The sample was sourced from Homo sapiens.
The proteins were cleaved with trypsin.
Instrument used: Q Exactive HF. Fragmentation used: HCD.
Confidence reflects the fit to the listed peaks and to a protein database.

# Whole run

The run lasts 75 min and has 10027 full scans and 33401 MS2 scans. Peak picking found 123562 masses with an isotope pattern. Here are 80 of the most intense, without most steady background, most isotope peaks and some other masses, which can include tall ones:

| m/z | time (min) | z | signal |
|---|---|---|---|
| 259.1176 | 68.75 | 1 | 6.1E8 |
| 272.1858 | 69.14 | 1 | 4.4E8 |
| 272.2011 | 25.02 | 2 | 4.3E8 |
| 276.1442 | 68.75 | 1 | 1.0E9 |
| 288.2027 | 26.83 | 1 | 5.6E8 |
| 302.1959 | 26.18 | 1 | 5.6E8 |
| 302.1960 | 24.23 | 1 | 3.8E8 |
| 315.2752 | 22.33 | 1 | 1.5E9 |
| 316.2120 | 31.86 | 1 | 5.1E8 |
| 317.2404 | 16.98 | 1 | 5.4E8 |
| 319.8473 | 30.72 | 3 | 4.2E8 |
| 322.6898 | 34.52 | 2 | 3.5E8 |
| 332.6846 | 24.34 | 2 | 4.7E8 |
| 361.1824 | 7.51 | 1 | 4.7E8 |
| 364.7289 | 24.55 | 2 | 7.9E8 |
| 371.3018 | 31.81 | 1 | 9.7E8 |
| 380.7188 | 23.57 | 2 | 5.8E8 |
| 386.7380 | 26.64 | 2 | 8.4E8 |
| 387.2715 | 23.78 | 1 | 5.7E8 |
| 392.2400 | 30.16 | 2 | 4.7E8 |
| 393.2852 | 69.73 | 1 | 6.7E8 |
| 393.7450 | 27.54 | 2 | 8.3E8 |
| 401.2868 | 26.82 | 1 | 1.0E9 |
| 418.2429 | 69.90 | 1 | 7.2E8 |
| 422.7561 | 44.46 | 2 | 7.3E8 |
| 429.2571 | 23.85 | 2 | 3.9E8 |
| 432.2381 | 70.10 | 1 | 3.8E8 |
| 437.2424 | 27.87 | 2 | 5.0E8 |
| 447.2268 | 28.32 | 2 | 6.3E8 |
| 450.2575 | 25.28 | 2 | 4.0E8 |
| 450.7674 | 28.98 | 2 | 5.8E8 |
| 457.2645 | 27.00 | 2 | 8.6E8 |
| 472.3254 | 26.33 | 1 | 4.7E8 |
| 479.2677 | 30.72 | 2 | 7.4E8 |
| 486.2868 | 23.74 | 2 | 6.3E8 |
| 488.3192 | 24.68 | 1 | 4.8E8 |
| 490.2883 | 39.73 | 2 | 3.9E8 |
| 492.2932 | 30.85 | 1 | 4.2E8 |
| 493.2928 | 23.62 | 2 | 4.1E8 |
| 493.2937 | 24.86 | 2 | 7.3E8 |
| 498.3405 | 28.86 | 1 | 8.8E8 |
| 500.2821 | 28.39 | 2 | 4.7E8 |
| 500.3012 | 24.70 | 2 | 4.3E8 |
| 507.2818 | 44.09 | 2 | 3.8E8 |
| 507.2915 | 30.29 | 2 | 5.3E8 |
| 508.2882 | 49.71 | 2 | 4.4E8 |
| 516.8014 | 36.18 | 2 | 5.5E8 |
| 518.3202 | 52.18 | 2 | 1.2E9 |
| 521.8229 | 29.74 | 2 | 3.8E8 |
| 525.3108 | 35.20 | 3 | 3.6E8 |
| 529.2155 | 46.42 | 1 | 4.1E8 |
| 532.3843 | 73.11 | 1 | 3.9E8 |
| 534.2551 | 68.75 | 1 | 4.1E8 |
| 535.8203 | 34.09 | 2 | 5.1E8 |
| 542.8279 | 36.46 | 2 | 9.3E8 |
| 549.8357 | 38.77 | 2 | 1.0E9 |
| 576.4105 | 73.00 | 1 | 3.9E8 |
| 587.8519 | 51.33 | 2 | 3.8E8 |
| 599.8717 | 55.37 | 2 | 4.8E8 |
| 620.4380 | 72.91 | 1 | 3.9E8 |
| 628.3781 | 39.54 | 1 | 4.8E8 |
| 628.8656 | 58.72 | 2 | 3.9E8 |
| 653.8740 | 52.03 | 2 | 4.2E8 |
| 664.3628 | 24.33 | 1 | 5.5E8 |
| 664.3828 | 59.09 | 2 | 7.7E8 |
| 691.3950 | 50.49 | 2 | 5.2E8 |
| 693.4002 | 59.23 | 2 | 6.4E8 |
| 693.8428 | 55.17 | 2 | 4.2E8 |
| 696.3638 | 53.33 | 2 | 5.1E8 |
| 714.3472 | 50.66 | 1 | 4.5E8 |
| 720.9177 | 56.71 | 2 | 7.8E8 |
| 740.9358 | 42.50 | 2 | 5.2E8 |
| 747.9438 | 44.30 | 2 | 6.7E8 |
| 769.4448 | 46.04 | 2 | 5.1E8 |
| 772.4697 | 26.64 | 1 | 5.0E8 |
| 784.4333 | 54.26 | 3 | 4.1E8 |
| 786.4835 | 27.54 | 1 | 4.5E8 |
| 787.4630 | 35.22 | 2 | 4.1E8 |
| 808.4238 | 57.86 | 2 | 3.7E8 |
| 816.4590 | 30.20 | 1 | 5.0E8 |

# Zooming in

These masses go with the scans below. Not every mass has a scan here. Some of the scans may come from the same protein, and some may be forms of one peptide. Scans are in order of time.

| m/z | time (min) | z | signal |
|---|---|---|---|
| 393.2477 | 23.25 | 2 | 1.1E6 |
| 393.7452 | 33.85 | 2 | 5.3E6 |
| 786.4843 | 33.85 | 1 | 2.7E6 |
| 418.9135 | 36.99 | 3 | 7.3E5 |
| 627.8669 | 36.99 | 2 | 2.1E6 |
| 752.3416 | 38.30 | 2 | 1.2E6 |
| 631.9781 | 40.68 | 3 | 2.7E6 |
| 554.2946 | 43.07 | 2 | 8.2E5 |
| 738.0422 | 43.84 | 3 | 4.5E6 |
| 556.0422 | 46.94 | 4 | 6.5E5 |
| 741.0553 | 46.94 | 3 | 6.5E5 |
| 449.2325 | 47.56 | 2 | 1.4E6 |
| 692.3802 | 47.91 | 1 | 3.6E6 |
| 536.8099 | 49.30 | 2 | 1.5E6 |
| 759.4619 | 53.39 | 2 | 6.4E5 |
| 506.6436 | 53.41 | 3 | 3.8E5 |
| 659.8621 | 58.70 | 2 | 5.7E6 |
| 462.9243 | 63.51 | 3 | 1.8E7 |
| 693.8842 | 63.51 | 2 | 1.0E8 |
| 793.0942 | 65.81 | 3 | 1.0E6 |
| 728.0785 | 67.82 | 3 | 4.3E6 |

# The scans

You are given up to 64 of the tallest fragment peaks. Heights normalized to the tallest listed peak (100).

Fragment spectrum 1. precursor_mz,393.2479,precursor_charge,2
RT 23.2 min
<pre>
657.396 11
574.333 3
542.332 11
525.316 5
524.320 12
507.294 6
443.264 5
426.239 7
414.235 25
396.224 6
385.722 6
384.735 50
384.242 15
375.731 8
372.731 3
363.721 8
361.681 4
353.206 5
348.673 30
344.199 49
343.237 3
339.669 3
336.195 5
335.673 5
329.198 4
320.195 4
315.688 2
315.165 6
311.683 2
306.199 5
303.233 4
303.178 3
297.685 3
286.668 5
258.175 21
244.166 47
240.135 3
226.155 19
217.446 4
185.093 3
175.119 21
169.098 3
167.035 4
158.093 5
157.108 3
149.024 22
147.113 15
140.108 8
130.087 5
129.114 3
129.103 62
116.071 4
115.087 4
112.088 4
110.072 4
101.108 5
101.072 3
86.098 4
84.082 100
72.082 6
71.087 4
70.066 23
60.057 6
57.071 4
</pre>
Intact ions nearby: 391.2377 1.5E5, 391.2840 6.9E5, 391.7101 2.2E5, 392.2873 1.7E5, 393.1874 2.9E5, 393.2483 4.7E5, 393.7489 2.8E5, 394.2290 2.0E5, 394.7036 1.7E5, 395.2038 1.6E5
Match: KGEKVPK (near certain, 98%)
Source protein: Non-histone chromosomal protein HMG-17 (HMGN2, P05204)
What each peak is:
m/z 70.066: imm. P
m/z 72.082: imm. V
m/z 84.082: imm. K-NH3
m/z 101.108: a1
m/z 129.103: y1-H2O
m/z 130.087: y1-NH3
m/z 147.113: y1
m/z 169.098: b2-NH3
m/z 226.155: y2-H2O
m/z 244.166: y2
m/z 311.683: b6-NH3^2
m/z 315.165: b3
m/z 320.195: b6^2
m/z 329.198: y6^2
m/z 343.237: y3
m/z 384.242: precursor-H2O^2
m/z 384.735: precursor-NH3^2
m/z 414.235: internal GEKV
m/z 426.239: b4-NH3
m/z 443.264: b4
m/z 524.320: b5-H2O
m/z 542.332: b5
m/z 657.396: y6

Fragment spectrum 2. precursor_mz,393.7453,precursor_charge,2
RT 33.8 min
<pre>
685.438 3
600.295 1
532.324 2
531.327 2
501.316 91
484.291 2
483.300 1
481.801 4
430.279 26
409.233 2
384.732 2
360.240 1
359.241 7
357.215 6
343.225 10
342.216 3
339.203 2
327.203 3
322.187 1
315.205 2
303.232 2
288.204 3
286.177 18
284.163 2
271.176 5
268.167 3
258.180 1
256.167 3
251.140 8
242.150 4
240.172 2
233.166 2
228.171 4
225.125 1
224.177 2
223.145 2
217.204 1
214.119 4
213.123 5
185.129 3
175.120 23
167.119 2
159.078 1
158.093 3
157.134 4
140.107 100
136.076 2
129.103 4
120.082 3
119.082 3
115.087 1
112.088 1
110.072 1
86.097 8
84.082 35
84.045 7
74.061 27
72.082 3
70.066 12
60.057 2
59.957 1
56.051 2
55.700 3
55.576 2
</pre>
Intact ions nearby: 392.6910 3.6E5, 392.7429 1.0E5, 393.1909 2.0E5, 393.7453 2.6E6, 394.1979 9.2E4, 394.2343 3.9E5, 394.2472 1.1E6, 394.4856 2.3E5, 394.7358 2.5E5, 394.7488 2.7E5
Match: TK(prop)AAALR (very likely, 90%)
Source protein: Immunity-related GTPase family Q protein (IRGQ, Q8WZA9)
What each peak is:
m/z 74.061: a1
m/z 86.097: imm. L/I
m/z 112.088: imm. R-NH3
m/z 157.134: internal AL-CO
m/z 158.093: y1-NH3
m/z 175.120: y1
m/z 185.129: internal AL
m/z 214.119: internal AAA
m/z 228.171: internal K(prop)A-CO
m/z 256.167: internal K(prop)A
m/z 258.180: a2
m/z 268.167: b2-H2O
m/z 271.176: y2-NH3
m/z 286.177: b2
m/z 288.204: y2
m/z 327.203: internal K(prop)AA
m/z 339.203: b3-H2O
m/z 342.216: y3-NH3
m/z 343.225: y6^2
m/z 357.215: b3
m/z 359.241: y3
m/z 430.279: y4
m/z 484.291: y5-NH3
m/z 501.316: y5
m/z 685.438: y6

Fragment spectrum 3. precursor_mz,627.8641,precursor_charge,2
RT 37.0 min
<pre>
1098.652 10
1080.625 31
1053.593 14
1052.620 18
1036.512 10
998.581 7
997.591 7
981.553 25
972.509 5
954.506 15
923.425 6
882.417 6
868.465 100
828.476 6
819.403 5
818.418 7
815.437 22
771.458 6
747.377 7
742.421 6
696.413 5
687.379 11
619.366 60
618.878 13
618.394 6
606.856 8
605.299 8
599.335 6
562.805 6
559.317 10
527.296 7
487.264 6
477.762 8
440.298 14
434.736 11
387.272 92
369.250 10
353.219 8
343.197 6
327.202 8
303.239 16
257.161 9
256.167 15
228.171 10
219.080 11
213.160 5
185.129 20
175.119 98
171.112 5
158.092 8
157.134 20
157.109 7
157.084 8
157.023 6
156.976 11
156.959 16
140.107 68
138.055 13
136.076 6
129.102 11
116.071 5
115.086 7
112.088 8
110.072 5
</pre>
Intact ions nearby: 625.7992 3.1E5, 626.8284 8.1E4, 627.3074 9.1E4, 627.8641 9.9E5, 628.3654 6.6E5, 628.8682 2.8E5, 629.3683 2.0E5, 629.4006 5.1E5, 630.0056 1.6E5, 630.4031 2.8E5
Match: LAVRQQGDLVR (very likely, 90%)
Source protein: Glycine--tRNA ligase (GARS1, P41250)
What each peak is:
m/z 112.088: imm. R-NH3
m/z 157.109: y1-H2O
m/z 157.134: a2
m/z 158.092: y1-NH3
m/z 171.112: internal AV
m/z 175.119: y1
m/z 185.129: b2
m/z 213.160: internal LV
m/z 257.161: y2-NH3
m/z 387.272: y3
m/z 434.736: b8^2
m/z 440.298: b4
m/z 477.762: y8-NH3^2
m/z 527.296: y9-NH3^2
m/z 559.317: y5
m/z 687.379: y6
m/z 696.413: b6
m/z 815.437: y7
m/z 868.465: b8
m/z 954.506: y8-NH3
m/z 981.553: b9
m/z 1052.620: a10
m/z 1080.625: b10

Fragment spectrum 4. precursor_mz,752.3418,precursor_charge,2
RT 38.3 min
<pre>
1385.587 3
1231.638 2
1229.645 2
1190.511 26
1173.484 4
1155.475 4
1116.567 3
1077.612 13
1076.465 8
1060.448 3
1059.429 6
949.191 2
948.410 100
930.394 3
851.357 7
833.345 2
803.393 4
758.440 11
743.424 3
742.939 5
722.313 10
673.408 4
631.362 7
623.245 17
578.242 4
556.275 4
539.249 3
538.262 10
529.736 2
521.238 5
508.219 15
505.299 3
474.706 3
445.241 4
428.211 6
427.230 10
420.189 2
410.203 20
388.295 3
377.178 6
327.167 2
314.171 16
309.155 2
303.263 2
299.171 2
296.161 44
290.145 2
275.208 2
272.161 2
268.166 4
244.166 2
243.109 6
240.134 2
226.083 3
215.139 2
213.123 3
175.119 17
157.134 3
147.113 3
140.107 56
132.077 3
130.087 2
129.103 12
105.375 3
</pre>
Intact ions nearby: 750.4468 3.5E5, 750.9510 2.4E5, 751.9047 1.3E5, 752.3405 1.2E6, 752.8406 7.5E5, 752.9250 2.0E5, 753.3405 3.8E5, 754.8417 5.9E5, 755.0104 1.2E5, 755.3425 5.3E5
Match: EK(prop)NQPEVDMSDR (very likely, 90%)
Source protein: Ras suppressor protein 1 (RSU1, Q15404)
What each peak is:
m/z 175.119: y1
m/z 243.109: internal NQ
m/z 290.145: y2
m/z 296.161: b2-H2O
m/z 299.171: internal K(prop)N
m/z 314.171: b2
m/z 377.178: y3
m/z 410.203: b3-H2O
m/z 427.230: internal K(prop)NQ
m/z 428.211: b3
m/z 474.706: y8^2
m/z 508.219: y4
m/z 529.736: y9-H2O^2
m/z 538.262: b4-H2O
m/z 539.249: b4-NH3
m/z 556.275: b4
m/z 623.245: y5
m/z 722.313: y6
m/z 833.345: y7-H2O
m/z 851.357: y7
m/z 930.394: y8-H2O
m/z 948.410: y8
m/z 1076.465: y9
m/z 1173.484: y10-NH3
m/z 1190.511: y10

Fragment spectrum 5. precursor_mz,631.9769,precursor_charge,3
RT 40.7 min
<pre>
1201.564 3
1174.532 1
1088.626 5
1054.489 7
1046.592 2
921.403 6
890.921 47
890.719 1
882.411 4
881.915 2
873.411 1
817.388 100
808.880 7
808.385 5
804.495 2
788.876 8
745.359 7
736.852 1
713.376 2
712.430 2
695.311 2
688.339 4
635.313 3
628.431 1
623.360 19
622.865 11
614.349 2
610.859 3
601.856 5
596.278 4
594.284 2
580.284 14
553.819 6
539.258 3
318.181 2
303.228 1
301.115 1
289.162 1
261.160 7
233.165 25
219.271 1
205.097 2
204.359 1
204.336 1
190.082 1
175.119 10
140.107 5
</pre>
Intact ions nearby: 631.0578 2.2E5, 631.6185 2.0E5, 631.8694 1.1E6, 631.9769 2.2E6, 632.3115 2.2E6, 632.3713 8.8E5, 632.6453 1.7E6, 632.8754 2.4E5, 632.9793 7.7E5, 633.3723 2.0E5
Match: IFGSNK(prop)NRPEDYQGGR (very likely, 90%)
Source protein: Protein disulfide-isomerase A6 (PDIA6, Q15084)
What each peak is:
m/z 175.119: y1
m/z 205.097: internal FG
m/z 233.165: a2
m/z 261.160: b2
m/z 289.162: y3
m/z 318.181: b3
m/z 539.258: y9^2
m/z 580.284: y5
m/z 594.284: y15^3
m/z 596.278: y10^2
m/z 688.339: y11^2
m/z 695.311: y6
m/z 736.852: y12-NH3^2
m/z 745.359: y12^2
m/z 788.876: y13^2
m/z 808.385: y14-H2O^2
m/z 808.880: y14-NH3^2
m/z 817.388: y14^2
m/z 881.915: y15-H2O^2
m/z 882.411: y15-NH3^2
m/z 890.921: y15^2
m/z 921.403: y8
m/z 1174.532: y10-NH3

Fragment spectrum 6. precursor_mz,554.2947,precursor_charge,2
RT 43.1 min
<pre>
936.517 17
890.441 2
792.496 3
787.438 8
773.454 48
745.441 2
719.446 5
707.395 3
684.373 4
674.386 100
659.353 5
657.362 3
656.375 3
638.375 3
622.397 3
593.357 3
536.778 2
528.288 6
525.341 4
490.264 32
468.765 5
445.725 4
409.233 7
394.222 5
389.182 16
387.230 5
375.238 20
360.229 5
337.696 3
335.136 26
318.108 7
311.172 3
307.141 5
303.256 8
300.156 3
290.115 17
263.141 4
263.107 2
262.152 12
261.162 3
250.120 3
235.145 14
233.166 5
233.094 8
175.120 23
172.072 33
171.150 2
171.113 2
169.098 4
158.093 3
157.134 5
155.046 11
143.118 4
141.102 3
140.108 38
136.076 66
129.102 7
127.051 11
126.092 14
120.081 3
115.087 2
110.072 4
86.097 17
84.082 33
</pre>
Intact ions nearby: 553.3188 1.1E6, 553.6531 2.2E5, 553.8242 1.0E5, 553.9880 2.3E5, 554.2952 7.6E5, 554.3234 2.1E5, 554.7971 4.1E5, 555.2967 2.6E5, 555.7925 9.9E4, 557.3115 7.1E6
Match: GNYVK(prop)DLSR (very likely, 90%)
Source protein: Carboxy-terminal domain RNA polymerase II polypeptide A small phosphatase 1 (CTDSP1, Q9GZU7) (or a close relative)
What each peak is:
m/z 86.097: imm. L/I
m/z 136.076: imm. Y
m/z 155.046: b2-NH3
m/z 158.093: y1-NH3
m/z 172.072: b2
m/z 175.120: y1
m/z 235.145: internal YV-CO
m/z 262.152: y2
m/z 263.141: internal YV
m/z 300.156: internal K(prop)D
m/z 307.141: a3
m/z 318.108: b3-NH3
m/z 335.136: b3
m/z 337.696: y5^2
m/z 375.238: y3
m/z 387.230: y6^2
m/z 468.765: y7^2
m/z 490.264: y4
m/z 656.375: y5-H2O
m/z 657.362: y5-NH3
m/z 674.386: y5
m/z 773.454: y6
m/z 936.517: y7

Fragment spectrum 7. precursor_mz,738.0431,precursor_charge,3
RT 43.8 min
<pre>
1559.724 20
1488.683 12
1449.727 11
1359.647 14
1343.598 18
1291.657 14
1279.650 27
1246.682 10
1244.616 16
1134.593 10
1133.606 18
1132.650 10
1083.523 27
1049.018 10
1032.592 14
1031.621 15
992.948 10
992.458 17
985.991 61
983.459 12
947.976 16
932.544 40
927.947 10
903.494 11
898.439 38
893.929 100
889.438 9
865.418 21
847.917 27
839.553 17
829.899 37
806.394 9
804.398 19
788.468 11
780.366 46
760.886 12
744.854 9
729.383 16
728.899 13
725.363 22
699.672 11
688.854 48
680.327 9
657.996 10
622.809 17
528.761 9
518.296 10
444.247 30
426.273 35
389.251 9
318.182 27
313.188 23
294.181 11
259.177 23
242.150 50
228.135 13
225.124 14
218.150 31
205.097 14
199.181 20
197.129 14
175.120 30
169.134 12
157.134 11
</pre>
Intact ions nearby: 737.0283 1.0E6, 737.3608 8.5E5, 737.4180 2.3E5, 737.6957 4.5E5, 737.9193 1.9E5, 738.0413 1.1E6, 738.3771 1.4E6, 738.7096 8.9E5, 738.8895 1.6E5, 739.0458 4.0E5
Match: FGIVTSSAGTGTTEDTEAK(prop)KR (toss-up, 50%); or FGIVTSSAGTGTTEDTEAKK(prop)R (long shot, 25%)
Source protein: SAP domain-containing ribonucleoprotein (SARNP, P82979), if the peptide is right
What each peak is for the first candidate:
m/z 175.120: y1
m/z 205.097: b2
m/z 318.182: b3
m/z 518.296: b5
m/z 725.363: y13^2
m/z 760.886: y14^2
m/z 788.468: y6
m/z 804.398: y15^2
m/z 847.917: y16^2
m/z 889.438: y17-H2O^2
m/z 898.439: y17^2
m/z 903.494: y7
m/z 947.976: y18^2
m/z 1291.657: y11
m/z 1449.727: y13

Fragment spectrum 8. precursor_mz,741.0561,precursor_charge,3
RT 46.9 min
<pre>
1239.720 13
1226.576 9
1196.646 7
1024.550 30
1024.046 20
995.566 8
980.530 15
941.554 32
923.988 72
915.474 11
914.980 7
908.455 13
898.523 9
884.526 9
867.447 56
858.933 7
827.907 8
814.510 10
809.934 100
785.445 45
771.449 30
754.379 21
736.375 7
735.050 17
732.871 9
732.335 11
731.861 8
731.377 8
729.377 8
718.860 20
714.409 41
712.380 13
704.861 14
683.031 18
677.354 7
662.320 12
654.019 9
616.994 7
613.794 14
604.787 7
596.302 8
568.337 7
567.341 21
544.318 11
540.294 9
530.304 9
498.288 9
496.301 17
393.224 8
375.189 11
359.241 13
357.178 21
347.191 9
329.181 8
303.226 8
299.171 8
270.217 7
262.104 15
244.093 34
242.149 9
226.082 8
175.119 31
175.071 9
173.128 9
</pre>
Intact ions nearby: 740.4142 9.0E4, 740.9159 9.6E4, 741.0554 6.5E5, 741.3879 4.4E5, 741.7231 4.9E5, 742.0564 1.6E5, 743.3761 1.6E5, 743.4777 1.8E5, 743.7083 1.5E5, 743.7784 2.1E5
Match: SSSILDHREGSGPIAFAHK(prop)R (very likely, 90%)
Source protein: Dual specificity protein phosphatase 12 (DUSP12, Q9UNI6)
What each peak is:
m/z 175.071: b2
m/z 175.119: y1
m/z 244.093: b3-H2O
m/z 262.104: b3
m/z 347.191: a4
m/z 357.178: b4-H2O
m/z 359.241: y2
m/z 375.189: b4
m/z 393.224: y6^2
m/z 496.301: y3
m/z 498.288: y8^2
m/z 540.294: internal FAHK(prop)
m/z 567.341: y4
m/z 604.787: b12-H2O^2
m/z 613.794: b12^2
m/z 654.019: y17^3
m/z 662.320: b13^2
m/z 683.031: y18^3
m/z 714.409: y5
m/z 718.860: b14^2
m/z 735.050: precursor-H2O^3
m/z 754.379: b15^2
m/z 785.445: y6
m/z 809.934: y14^2
m/z 827.907: b16^2
m/z 858.933: y15-NH3^2
m/z 867.447: y15^2
m/z 898.523: y7
m/z 914.980: y16-H2O^2
m/z 915.474: y16-NH3^2
m/z 923.988: y16^2
m/z 980.530: y17^2
m/z 1024.046: y18^2
m/z 1024.550: y18^2 iso1
m/z 1196.646: y11
m/z 1226.576: b12

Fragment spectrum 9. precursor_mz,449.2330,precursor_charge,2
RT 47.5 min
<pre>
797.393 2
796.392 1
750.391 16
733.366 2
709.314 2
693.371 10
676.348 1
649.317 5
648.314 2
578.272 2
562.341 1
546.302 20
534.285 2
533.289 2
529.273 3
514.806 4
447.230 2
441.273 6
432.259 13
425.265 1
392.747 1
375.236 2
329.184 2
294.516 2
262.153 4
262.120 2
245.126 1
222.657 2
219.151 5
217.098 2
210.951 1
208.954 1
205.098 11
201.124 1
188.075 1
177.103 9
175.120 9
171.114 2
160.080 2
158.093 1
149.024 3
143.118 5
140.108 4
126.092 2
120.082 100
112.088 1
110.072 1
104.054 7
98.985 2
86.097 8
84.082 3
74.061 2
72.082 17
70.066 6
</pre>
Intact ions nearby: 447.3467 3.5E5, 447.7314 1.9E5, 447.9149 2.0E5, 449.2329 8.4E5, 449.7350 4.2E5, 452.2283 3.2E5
Match: FGFNGLSR (near certain, 99%)
Source protein: DnaJ homolog subfamily B member 5 (DNAJB5, O75953)
What each peak is:
m/z 86.097: imm. L/I
m/z 112.088: imm. R-NH3
m/z 120.082: imm. F
m/z 143.118: internal GL-CO
m/z 158.093: y1-NH3
m/z 171.114: internal GL
m/z 175.120: y1
m/z 177.103: a2
m/z 201.124: internal LS
m/z 205.098: b2
m/z 245.126: y2-NH3
m/z 262.120: internal FN
m/z 262.153: y2
m/z 375.236: y3
m/z 432.259: y4
m/z 529.273: y5-NH3
m/z 546.302: y5
m/z 676.348: y6-NH3
m/z 693.371: y6
m/z 733.366: y7-NH3
m/z 750.391: y7

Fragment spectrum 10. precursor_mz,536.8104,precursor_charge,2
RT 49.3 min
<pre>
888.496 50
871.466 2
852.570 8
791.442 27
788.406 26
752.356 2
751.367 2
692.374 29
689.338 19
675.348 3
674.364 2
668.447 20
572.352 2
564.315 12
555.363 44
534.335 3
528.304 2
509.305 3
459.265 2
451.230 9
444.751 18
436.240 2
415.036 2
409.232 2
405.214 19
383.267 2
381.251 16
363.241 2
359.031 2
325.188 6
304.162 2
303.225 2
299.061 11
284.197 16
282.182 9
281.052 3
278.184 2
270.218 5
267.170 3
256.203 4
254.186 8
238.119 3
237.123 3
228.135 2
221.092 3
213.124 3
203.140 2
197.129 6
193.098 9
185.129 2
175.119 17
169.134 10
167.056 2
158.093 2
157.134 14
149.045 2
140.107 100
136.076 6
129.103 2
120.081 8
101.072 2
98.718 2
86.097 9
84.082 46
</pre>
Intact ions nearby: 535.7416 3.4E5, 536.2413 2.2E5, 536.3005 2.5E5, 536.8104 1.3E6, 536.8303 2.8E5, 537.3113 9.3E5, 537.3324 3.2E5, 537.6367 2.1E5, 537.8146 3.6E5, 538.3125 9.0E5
Match: K(prop)PVQIFER (likely, 65%); or (prop)-KPVQIFER (long shot, 25%)
Source protein: Deoxyguanosine kinase, mitochondrial (DGUOK, Q16854)
What each peak is for the first candidate:
m/z 86.097: imm. L/I
m/z 101.072: imm. Q
m/z 120.081: imm. F
m/z 157.134: a1
m/z 158.093: y1-NH3
m/z 175.119: y1
m/z 254.186: a2
m/z 282.182: b2
m/z 304.162: y2
m/z 325.188: internal PVQ
m/z 363.241: b3-H2O
m/z 381.251: b3
m/z 436.240: y7-NH3^2
m/z 444.751: y7^2
m/z 451.230: y3
m/z 509.305: b4
m/z 528.304: precursor-NH3^2
m/z 564.315: y4
m/z 674.364: y5-H2O
m/z 675.348: y5-NH3
m/z 692.374: y5
m/z 791.442: y6
m/z 871.466: y7-NH3
m/z 888.496: y7

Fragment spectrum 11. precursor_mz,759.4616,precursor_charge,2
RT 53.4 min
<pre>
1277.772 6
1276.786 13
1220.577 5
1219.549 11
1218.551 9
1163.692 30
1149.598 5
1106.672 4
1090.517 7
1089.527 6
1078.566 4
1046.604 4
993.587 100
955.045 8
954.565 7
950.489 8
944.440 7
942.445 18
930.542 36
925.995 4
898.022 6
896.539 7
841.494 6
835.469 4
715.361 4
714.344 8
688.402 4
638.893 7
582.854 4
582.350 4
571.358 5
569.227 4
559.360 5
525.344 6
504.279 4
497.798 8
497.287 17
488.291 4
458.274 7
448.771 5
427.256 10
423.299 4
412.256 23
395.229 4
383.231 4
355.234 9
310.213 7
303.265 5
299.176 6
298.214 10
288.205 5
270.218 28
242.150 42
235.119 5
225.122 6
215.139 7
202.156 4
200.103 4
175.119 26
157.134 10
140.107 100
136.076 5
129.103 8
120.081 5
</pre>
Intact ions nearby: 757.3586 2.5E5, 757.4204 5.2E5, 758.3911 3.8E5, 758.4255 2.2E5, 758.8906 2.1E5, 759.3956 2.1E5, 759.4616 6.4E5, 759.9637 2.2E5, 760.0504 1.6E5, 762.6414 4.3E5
Match: GK(prop)IGLPHSIK(prop)LSR (very likely, 85%)
Source protein: RNA-binding protein 39 (RBM39, Q14498)
What each peak is:
m/z 175.119: y1
m/z 225.122: b2-NH3
m/z 235.119: internal PH
m/z 242.150: b2
m/z 270.218: internal K(prop)I-CO
m/z 298.214: internal K(prop)I
m/z 355.234: b3
m/z 395.229: b4-NH3
m/z 412.256: b4
m/z 448.771: y7^2
m/z 488.291: y8-H2O^2
m/z 525.344: b5
m/z 559.360: y4
m/z 582.350: y10^2
m/z 582.854: y10^2 iso1
m/z 638.893: y11^2
m/z 896.539: y7
m/z 993.587: y8
m/z 1106.672: y9
m/z 1163.692: y10
m/z 1276.786: y11

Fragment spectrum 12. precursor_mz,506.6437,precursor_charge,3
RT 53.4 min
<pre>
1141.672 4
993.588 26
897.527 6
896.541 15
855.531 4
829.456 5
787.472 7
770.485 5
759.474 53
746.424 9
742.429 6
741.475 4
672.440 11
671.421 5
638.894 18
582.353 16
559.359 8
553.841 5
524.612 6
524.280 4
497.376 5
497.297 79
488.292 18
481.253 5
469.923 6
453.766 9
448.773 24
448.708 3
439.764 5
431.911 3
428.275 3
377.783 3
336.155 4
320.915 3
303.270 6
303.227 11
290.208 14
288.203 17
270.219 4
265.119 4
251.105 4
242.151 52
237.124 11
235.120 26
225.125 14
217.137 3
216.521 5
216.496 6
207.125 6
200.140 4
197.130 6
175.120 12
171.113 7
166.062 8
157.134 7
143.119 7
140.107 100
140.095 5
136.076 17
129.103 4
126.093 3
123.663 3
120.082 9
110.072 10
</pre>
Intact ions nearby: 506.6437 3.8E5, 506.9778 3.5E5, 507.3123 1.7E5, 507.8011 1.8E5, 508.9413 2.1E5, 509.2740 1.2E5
The same neutral mass as scan 11, in a different charge state and at about the same time. Shared peaks include scan 11's b2, y1, y4, y7, y7^2, y8, y10^2 and y11^2.
Match: GK(prop)IGLPHSIK(prop)LSR (very likely, 90%)
Source protein: RNA-binding protein 39 (RBM39, Q14498)
What each peak is:
m/z 110.072: imm. H
m/z 143.119: internal IG-CO
m/z 171.113: internal IG
m/z 175.120: y1
m/z 207.125: internal PH-CO
m/z 225.125: b2-NH3
m/z 235.120: internal PH
m/z 242.151: b2
m/z 439.764: y7-H2O^2
m/z 448.773: y7^2
m/z 488.292: y8-H2O^2
m/z 497.297: y8^2
m/z 553.841: y9^2
m/z 559.359: y4
m/z 582.353: y10^2
m/z 638.894: y11^2
m/z 672.440: y5
m/z 742.429: b7-NH3
m/z 759.474: y6
m/z 829.456: b8-NH3
m/z 896.541: y7
m/z 993.588: y8

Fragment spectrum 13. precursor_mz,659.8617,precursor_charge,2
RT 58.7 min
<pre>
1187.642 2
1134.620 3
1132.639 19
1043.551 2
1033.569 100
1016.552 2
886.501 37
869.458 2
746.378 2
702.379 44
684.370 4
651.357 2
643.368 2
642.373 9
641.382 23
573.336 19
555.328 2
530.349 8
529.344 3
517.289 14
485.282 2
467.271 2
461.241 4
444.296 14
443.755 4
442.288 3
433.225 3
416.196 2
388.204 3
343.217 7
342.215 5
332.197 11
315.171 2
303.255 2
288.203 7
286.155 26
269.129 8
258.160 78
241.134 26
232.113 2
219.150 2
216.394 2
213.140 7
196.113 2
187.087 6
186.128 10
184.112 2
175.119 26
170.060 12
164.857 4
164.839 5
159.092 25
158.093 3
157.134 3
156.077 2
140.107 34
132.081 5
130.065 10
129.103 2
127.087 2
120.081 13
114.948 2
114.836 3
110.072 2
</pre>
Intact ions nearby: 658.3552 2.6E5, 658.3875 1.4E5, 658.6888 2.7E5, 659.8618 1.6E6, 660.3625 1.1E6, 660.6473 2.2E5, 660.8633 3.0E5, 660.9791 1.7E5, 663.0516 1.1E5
Match: WVFK(prop)EEGVLR (very likely, 90%)
Source protein: Dolichyl-diphosphooligosaccharide--protein glycosyltransferase 48 kDa subunit (DDOST, P39656)
What each peak is:
m/z 120.081: imm. F
m/z 158.093: y1-NH3
m/z 159.092: imm. W
m/z 175.119: y1
m/z 258.160: a2
m/z 286.155: b2
m/z 288.203: y2
m/z 332.197: internal FK(prop)
m/z 433.225: b3
m/z 443.755: y7^2
m/z 444.296: y4
m/z 461.241: internal FK(prop)E
m/z 517.289: y8^2
m/z 555.328: y5-H2O
m/z 573.336: y5
m/z 684.370: y6-H2O
m/z 702.379: y6
m/z 886.501: y7
m/z 1016.552: y8-NH3
m/z 1033.569: y8
m/z 1132.639: y9

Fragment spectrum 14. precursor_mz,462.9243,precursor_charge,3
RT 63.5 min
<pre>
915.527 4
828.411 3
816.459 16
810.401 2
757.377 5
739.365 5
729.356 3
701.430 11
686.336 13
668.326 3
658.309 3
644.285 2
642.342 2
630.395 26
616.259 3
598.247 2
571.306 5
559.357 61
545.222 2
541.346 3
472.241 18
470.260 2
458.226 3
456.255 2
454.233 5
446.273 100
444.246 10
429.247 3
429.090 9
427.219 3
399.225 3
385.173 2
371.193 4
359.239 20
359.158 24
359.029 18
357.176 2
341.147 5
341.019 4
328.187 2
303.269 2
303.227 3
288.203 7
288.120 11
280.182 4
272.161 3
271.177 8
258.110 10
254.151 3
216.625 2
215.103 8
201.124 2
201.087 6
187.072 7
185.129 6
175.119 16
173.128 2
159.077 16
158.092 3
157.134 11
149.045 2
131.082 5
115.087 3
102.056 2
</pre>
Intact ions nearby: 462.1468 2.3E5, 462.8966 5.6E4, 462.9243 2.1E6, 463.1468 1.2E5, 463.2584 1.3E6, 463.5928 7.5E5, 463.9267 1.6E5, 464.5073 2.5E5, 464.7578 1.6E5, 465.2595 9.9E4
Match: TGEAIVDAALSALR (near certain, 99%)
Source protein: Protein disulfide-isomerase A6 (PDIA6, Q15084)
What each peak is:
m/z 102.056: imm. E
m/z 131.082: a2
m/z 157.134: internal AI-CO
m/z 158.092: y1-NH3
m/z 159.077: b2
m/z 173.128: internal LS-CO
m/z 175.119: y1
m/z 185.129: internal AI
m/z 187.072: internal GE
m/z 201.087: internal EA
m/z 201.124: internal LS
m/z 215.103: internal VD
m/z 254.151: internal ALS-H2O
m/z 258.110: internal GEA
m/z 271.177: y2-NH3
m/z 272.161: internal ALS
m/z 280.182: y5^2
m/z 288.120: b3
m/z 288.203: y2
m/z 328.187: internal IVD
m/z 341.147: b4-H2O
m/z 357.176: internal VDAA
m/z 359.158: b4
m/z 359.239: y3
m/z 371.193: internal GEAI
m/z 399.225: internal AIVD
m/z 429.247: y4-NH3
m/z 444.246: a5
m/z 446.273: y4
m/z 454.233: b5-H2O
m/z 472.241: b5
m/z 541.346: y5-H2O
m/z 559.357: y5
m/z 571.306: b6
m/z 630.395: y6
m/z 668.326: b7-H2O
m/z 686.336: b7
m/z 701.430: y7
m/z 739.365: b8-H2O
m/z 757.377: b8
m/z 810.401: b9-H2O
m/z 816.459: y8
m/z 828.411: b9
m/z 915.527: y9

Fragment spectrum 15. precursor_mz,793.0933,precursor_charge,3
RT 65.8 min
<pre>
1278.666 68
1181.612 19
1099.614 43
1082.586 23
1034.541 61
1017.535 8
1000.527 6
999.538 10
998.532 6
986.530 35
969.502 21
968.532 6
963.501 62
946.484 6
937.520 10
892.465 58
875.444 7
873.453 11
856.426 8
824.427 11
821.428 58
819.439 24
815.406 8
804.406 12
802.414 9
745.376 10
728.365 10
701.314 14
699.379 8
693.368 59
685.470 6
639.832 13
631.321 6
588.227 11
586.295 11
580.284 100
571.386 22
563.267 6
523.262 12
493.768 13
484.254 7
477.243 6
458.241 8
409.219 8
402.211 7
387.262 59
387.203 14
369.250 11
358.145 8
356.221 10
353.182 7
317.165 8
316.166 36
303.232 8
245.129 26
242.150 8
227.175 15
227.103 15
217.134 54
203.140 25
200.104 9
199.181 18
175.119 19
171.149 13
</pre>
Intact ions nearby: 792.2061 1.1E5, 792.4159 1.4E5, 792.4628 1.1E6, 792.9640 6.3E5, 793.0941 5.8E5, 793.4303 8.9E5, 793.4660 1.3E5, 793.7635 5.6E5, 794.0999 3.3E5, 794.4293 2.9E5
Match: LLEFNQGK(prop)LPFAAAQIGNSFR (very likely, 90%)
Source protein: Glycine--tRNA ligase (GARS1, P41250)
What each peak is:
m/z 175.119: y1
m/z 199.181: a2
m/z 200.104: internal AQ
m/z 217.134: internal PF-CO
m/z 227.175: b2
m/z 242.150: internal GK(prop)
m/z 245.129: internal PF
m/z 316.166: internal PFA
m/z 356.221: b3
m/z 387.203: internal PFAA
m/z 402.211: y7-H2O^2
m/z 409.219: y3
m/z 458.241: internal PFAAA
m/z 484.254: internal NQGK(prop)
m/z 493.768: b8^2
m/z 523.262: y4
m/z 580.284: y5
m/z 586.295: internal PFAAAQ
m/z 631.321: y12-NH3^2
m/z 639.832: y12^2
m/z 693.368: y6
m/z 699.379: b12-NH3^2
m/z 728.365: b6-NH3
m/z 802.414: b7
m/z 804.406: y7-NH3
m/z 821.428: y7
m/z 875.444: y8-NH3
m/z 892.465: y8
m/z 946.484: y9-NH3
m/z 963.501: y9
m/z 968.532: b8-H2O
m/z 969.502: b8-NH3
m/z 986.530: b8
m/z 1034.541: y10
m/z 1082.586: b9-NH3
m/z 1099.614: b9
m/z 1181.612: y11
m/z 1278.666: y12

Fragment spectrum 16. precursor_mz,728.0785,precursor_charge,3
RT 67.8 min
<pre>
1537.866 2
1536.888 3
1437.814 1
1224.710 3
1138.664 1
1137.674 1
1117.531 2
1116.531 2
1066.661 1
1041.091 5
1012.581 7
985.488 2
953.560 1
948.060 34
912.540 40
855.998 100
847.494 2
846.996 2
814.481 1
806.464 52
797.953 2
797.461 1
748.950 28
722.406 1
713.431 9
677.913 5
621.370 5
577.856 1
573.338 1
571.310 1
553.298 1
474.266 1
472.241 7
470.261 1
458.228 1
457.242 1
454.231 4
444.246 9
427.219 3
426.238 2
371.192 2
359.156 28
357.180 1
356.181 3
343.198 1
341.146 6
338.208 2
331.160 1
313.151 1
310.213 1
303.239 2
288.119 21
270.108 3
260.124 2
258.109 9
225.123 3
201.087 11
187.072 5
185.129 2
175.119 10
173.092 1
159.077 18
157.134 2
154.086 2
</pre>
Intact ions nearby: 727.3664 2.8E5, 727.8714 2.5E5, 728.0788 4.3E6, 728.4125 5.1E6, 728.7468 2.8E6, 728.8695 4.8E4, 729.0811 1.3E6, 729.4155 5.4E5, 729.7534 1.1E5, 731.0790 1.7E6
Compared with scan 14, this peptide measures about 795.46 Da heavier. Recurring here: that scan's b2, b3, b4, b5, b6 and y1. Shifted by that mass, divided by the ion's charge: that scan's y5^2 to 677.913 (y11^2 here).
Match: TGEAIVDAALSALRQLVK(prop)DR (very likely, 90%)
Source protein: Protein disulfide-isomerase A6 (PDIA6, Q15084)
What each peak is:
m/z 157.134: internal AI-CO
m/z 159.077: b2
m/z 173.092: internal EA-CO
m/z 175.119: y1
m/z 185.129: internal AI
m/z 187.072: internal GE
m/z 201.087: internal EA
m/z 258.109: internal GEA
m/z 260.124: a3
m/z 270.108: b3-H2O
m/z 288.119: b3
m/z 331.160: a4
m/z 341.146: b4-H2O
m/z 343.198: internal AALS
m/z 357.180: internal VDAA
m/z 359.156: b4
m/z 371.192: internal GEAI
m/z 444.246: a5
m/z 454.231: b5-H2O
m/z 457.242: y3-NH3
m/z 472.241: b5
m/z 474.266: y3
m/z 553.298: b6-H2O
m/z 571.310: b6
m/z 573.338: y4
m/z 577.856: y9^2
m/z 621.370: y10^2
m/z 677.913: y11^2
m/z 713.431: y12^2
m/z 722.406: precursor-NH3^3
m/z 748.950: y13^2
m/z 797.953: y14-NH3^2
m/z 806.464: y14^2
m/z 814.481: y6
m/z 846.996: y15-H2O^2
m/z 847.494: y15-H2O^2 iso1
m/z 855.998: y15^2
m/z 912.540: y16^2
m/z 948.060: y17^2
m/z 953.560: y7-NH3
m/z 1012.581: y18^2
m/z 1041.091: y19^2
m/z 1137.674: y9-NH3
m/z 1224.710: y10-NH3

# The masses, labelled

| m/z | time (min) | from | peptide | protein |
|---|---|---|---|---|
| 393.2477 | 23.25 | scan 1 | KGEKVPK | HMGN2 |
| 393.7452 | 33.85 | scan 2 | TK(prop)AAALR | IRGQ |
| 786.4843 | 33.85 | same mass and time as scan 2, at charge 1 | TK(prop)AAALR | IRGQ |
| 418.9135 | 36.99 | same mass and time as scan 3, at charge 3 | LAVRQQGDLVR | GARS1 |
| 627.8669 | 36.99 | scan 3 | LAVRQQGDLVR | GARS1 |
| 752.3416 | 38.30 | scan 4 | EK(prop)NQPEVDMSDR | RSU1 |
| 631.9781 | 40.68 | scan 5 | IFGSNK(prop)NRPEDYQGGR | PDIA6 |
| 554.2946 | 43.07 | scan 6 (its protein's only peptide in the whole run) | GNYVK(prop)DLSR | CTDSP1 (or a close relative) (rests on one peptide) |
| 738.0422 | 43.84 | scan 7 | FGIVTSSAGTGTTEDTEAK(prop)KR (uncertain) | SARNP, if the peptide is right |
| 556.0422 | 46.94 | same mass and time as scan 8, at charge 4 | SSSILDHREGSGPIAFAHK(prop)R | DUSP12 |
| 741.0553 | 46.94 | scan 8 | SSSILDHREGSGPIAFAHK(prop)R | DUSP12 |
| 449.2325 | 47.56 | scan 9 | FGFNGLSR | DNAJB5 |
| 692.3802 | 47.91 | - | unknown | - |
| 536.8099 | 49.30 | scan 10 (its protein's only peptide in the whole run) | K(prop)PVQIFER (site uncertain) | DGUOK (rests on one peptide) |
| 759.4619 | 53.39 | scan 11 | GK(prop)IGLPHSIK(prop)LSR | RBM39 |
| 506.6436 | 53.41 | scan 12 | GK(prop)IGLPHSIK(prop)LSR | RBM39 |
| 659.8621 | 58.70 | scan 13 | WVFK(prop)EEGVLR | DDOST |
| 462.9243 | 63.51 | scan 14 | TGEAIVDAALSALR | PDIA6 |
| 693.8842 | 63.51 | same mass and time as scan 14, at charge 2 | TGEAIVDAALSALR | PDIA6 |
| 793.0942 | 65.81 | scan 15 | LLEFNQGK(prop)LPFAAAQIGNSFR | GARS1 |
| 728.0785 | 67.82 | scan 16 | TGEAIVDAALSALRQLVK(prop)DR | PDIA6 |

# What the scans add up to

- Scans 3 and 15: 2 peptides of Glycine--tRNA ligase (GARS1, P41250). These scans cover residues 69-79 and 311-331 of its 739 residues.
- Scans 5, 14 and 16: 3 peptides of Protein disulfide-isomerase A6 (PDIA6, Q15084). These scans cover residues 103-138 of its 440 residues.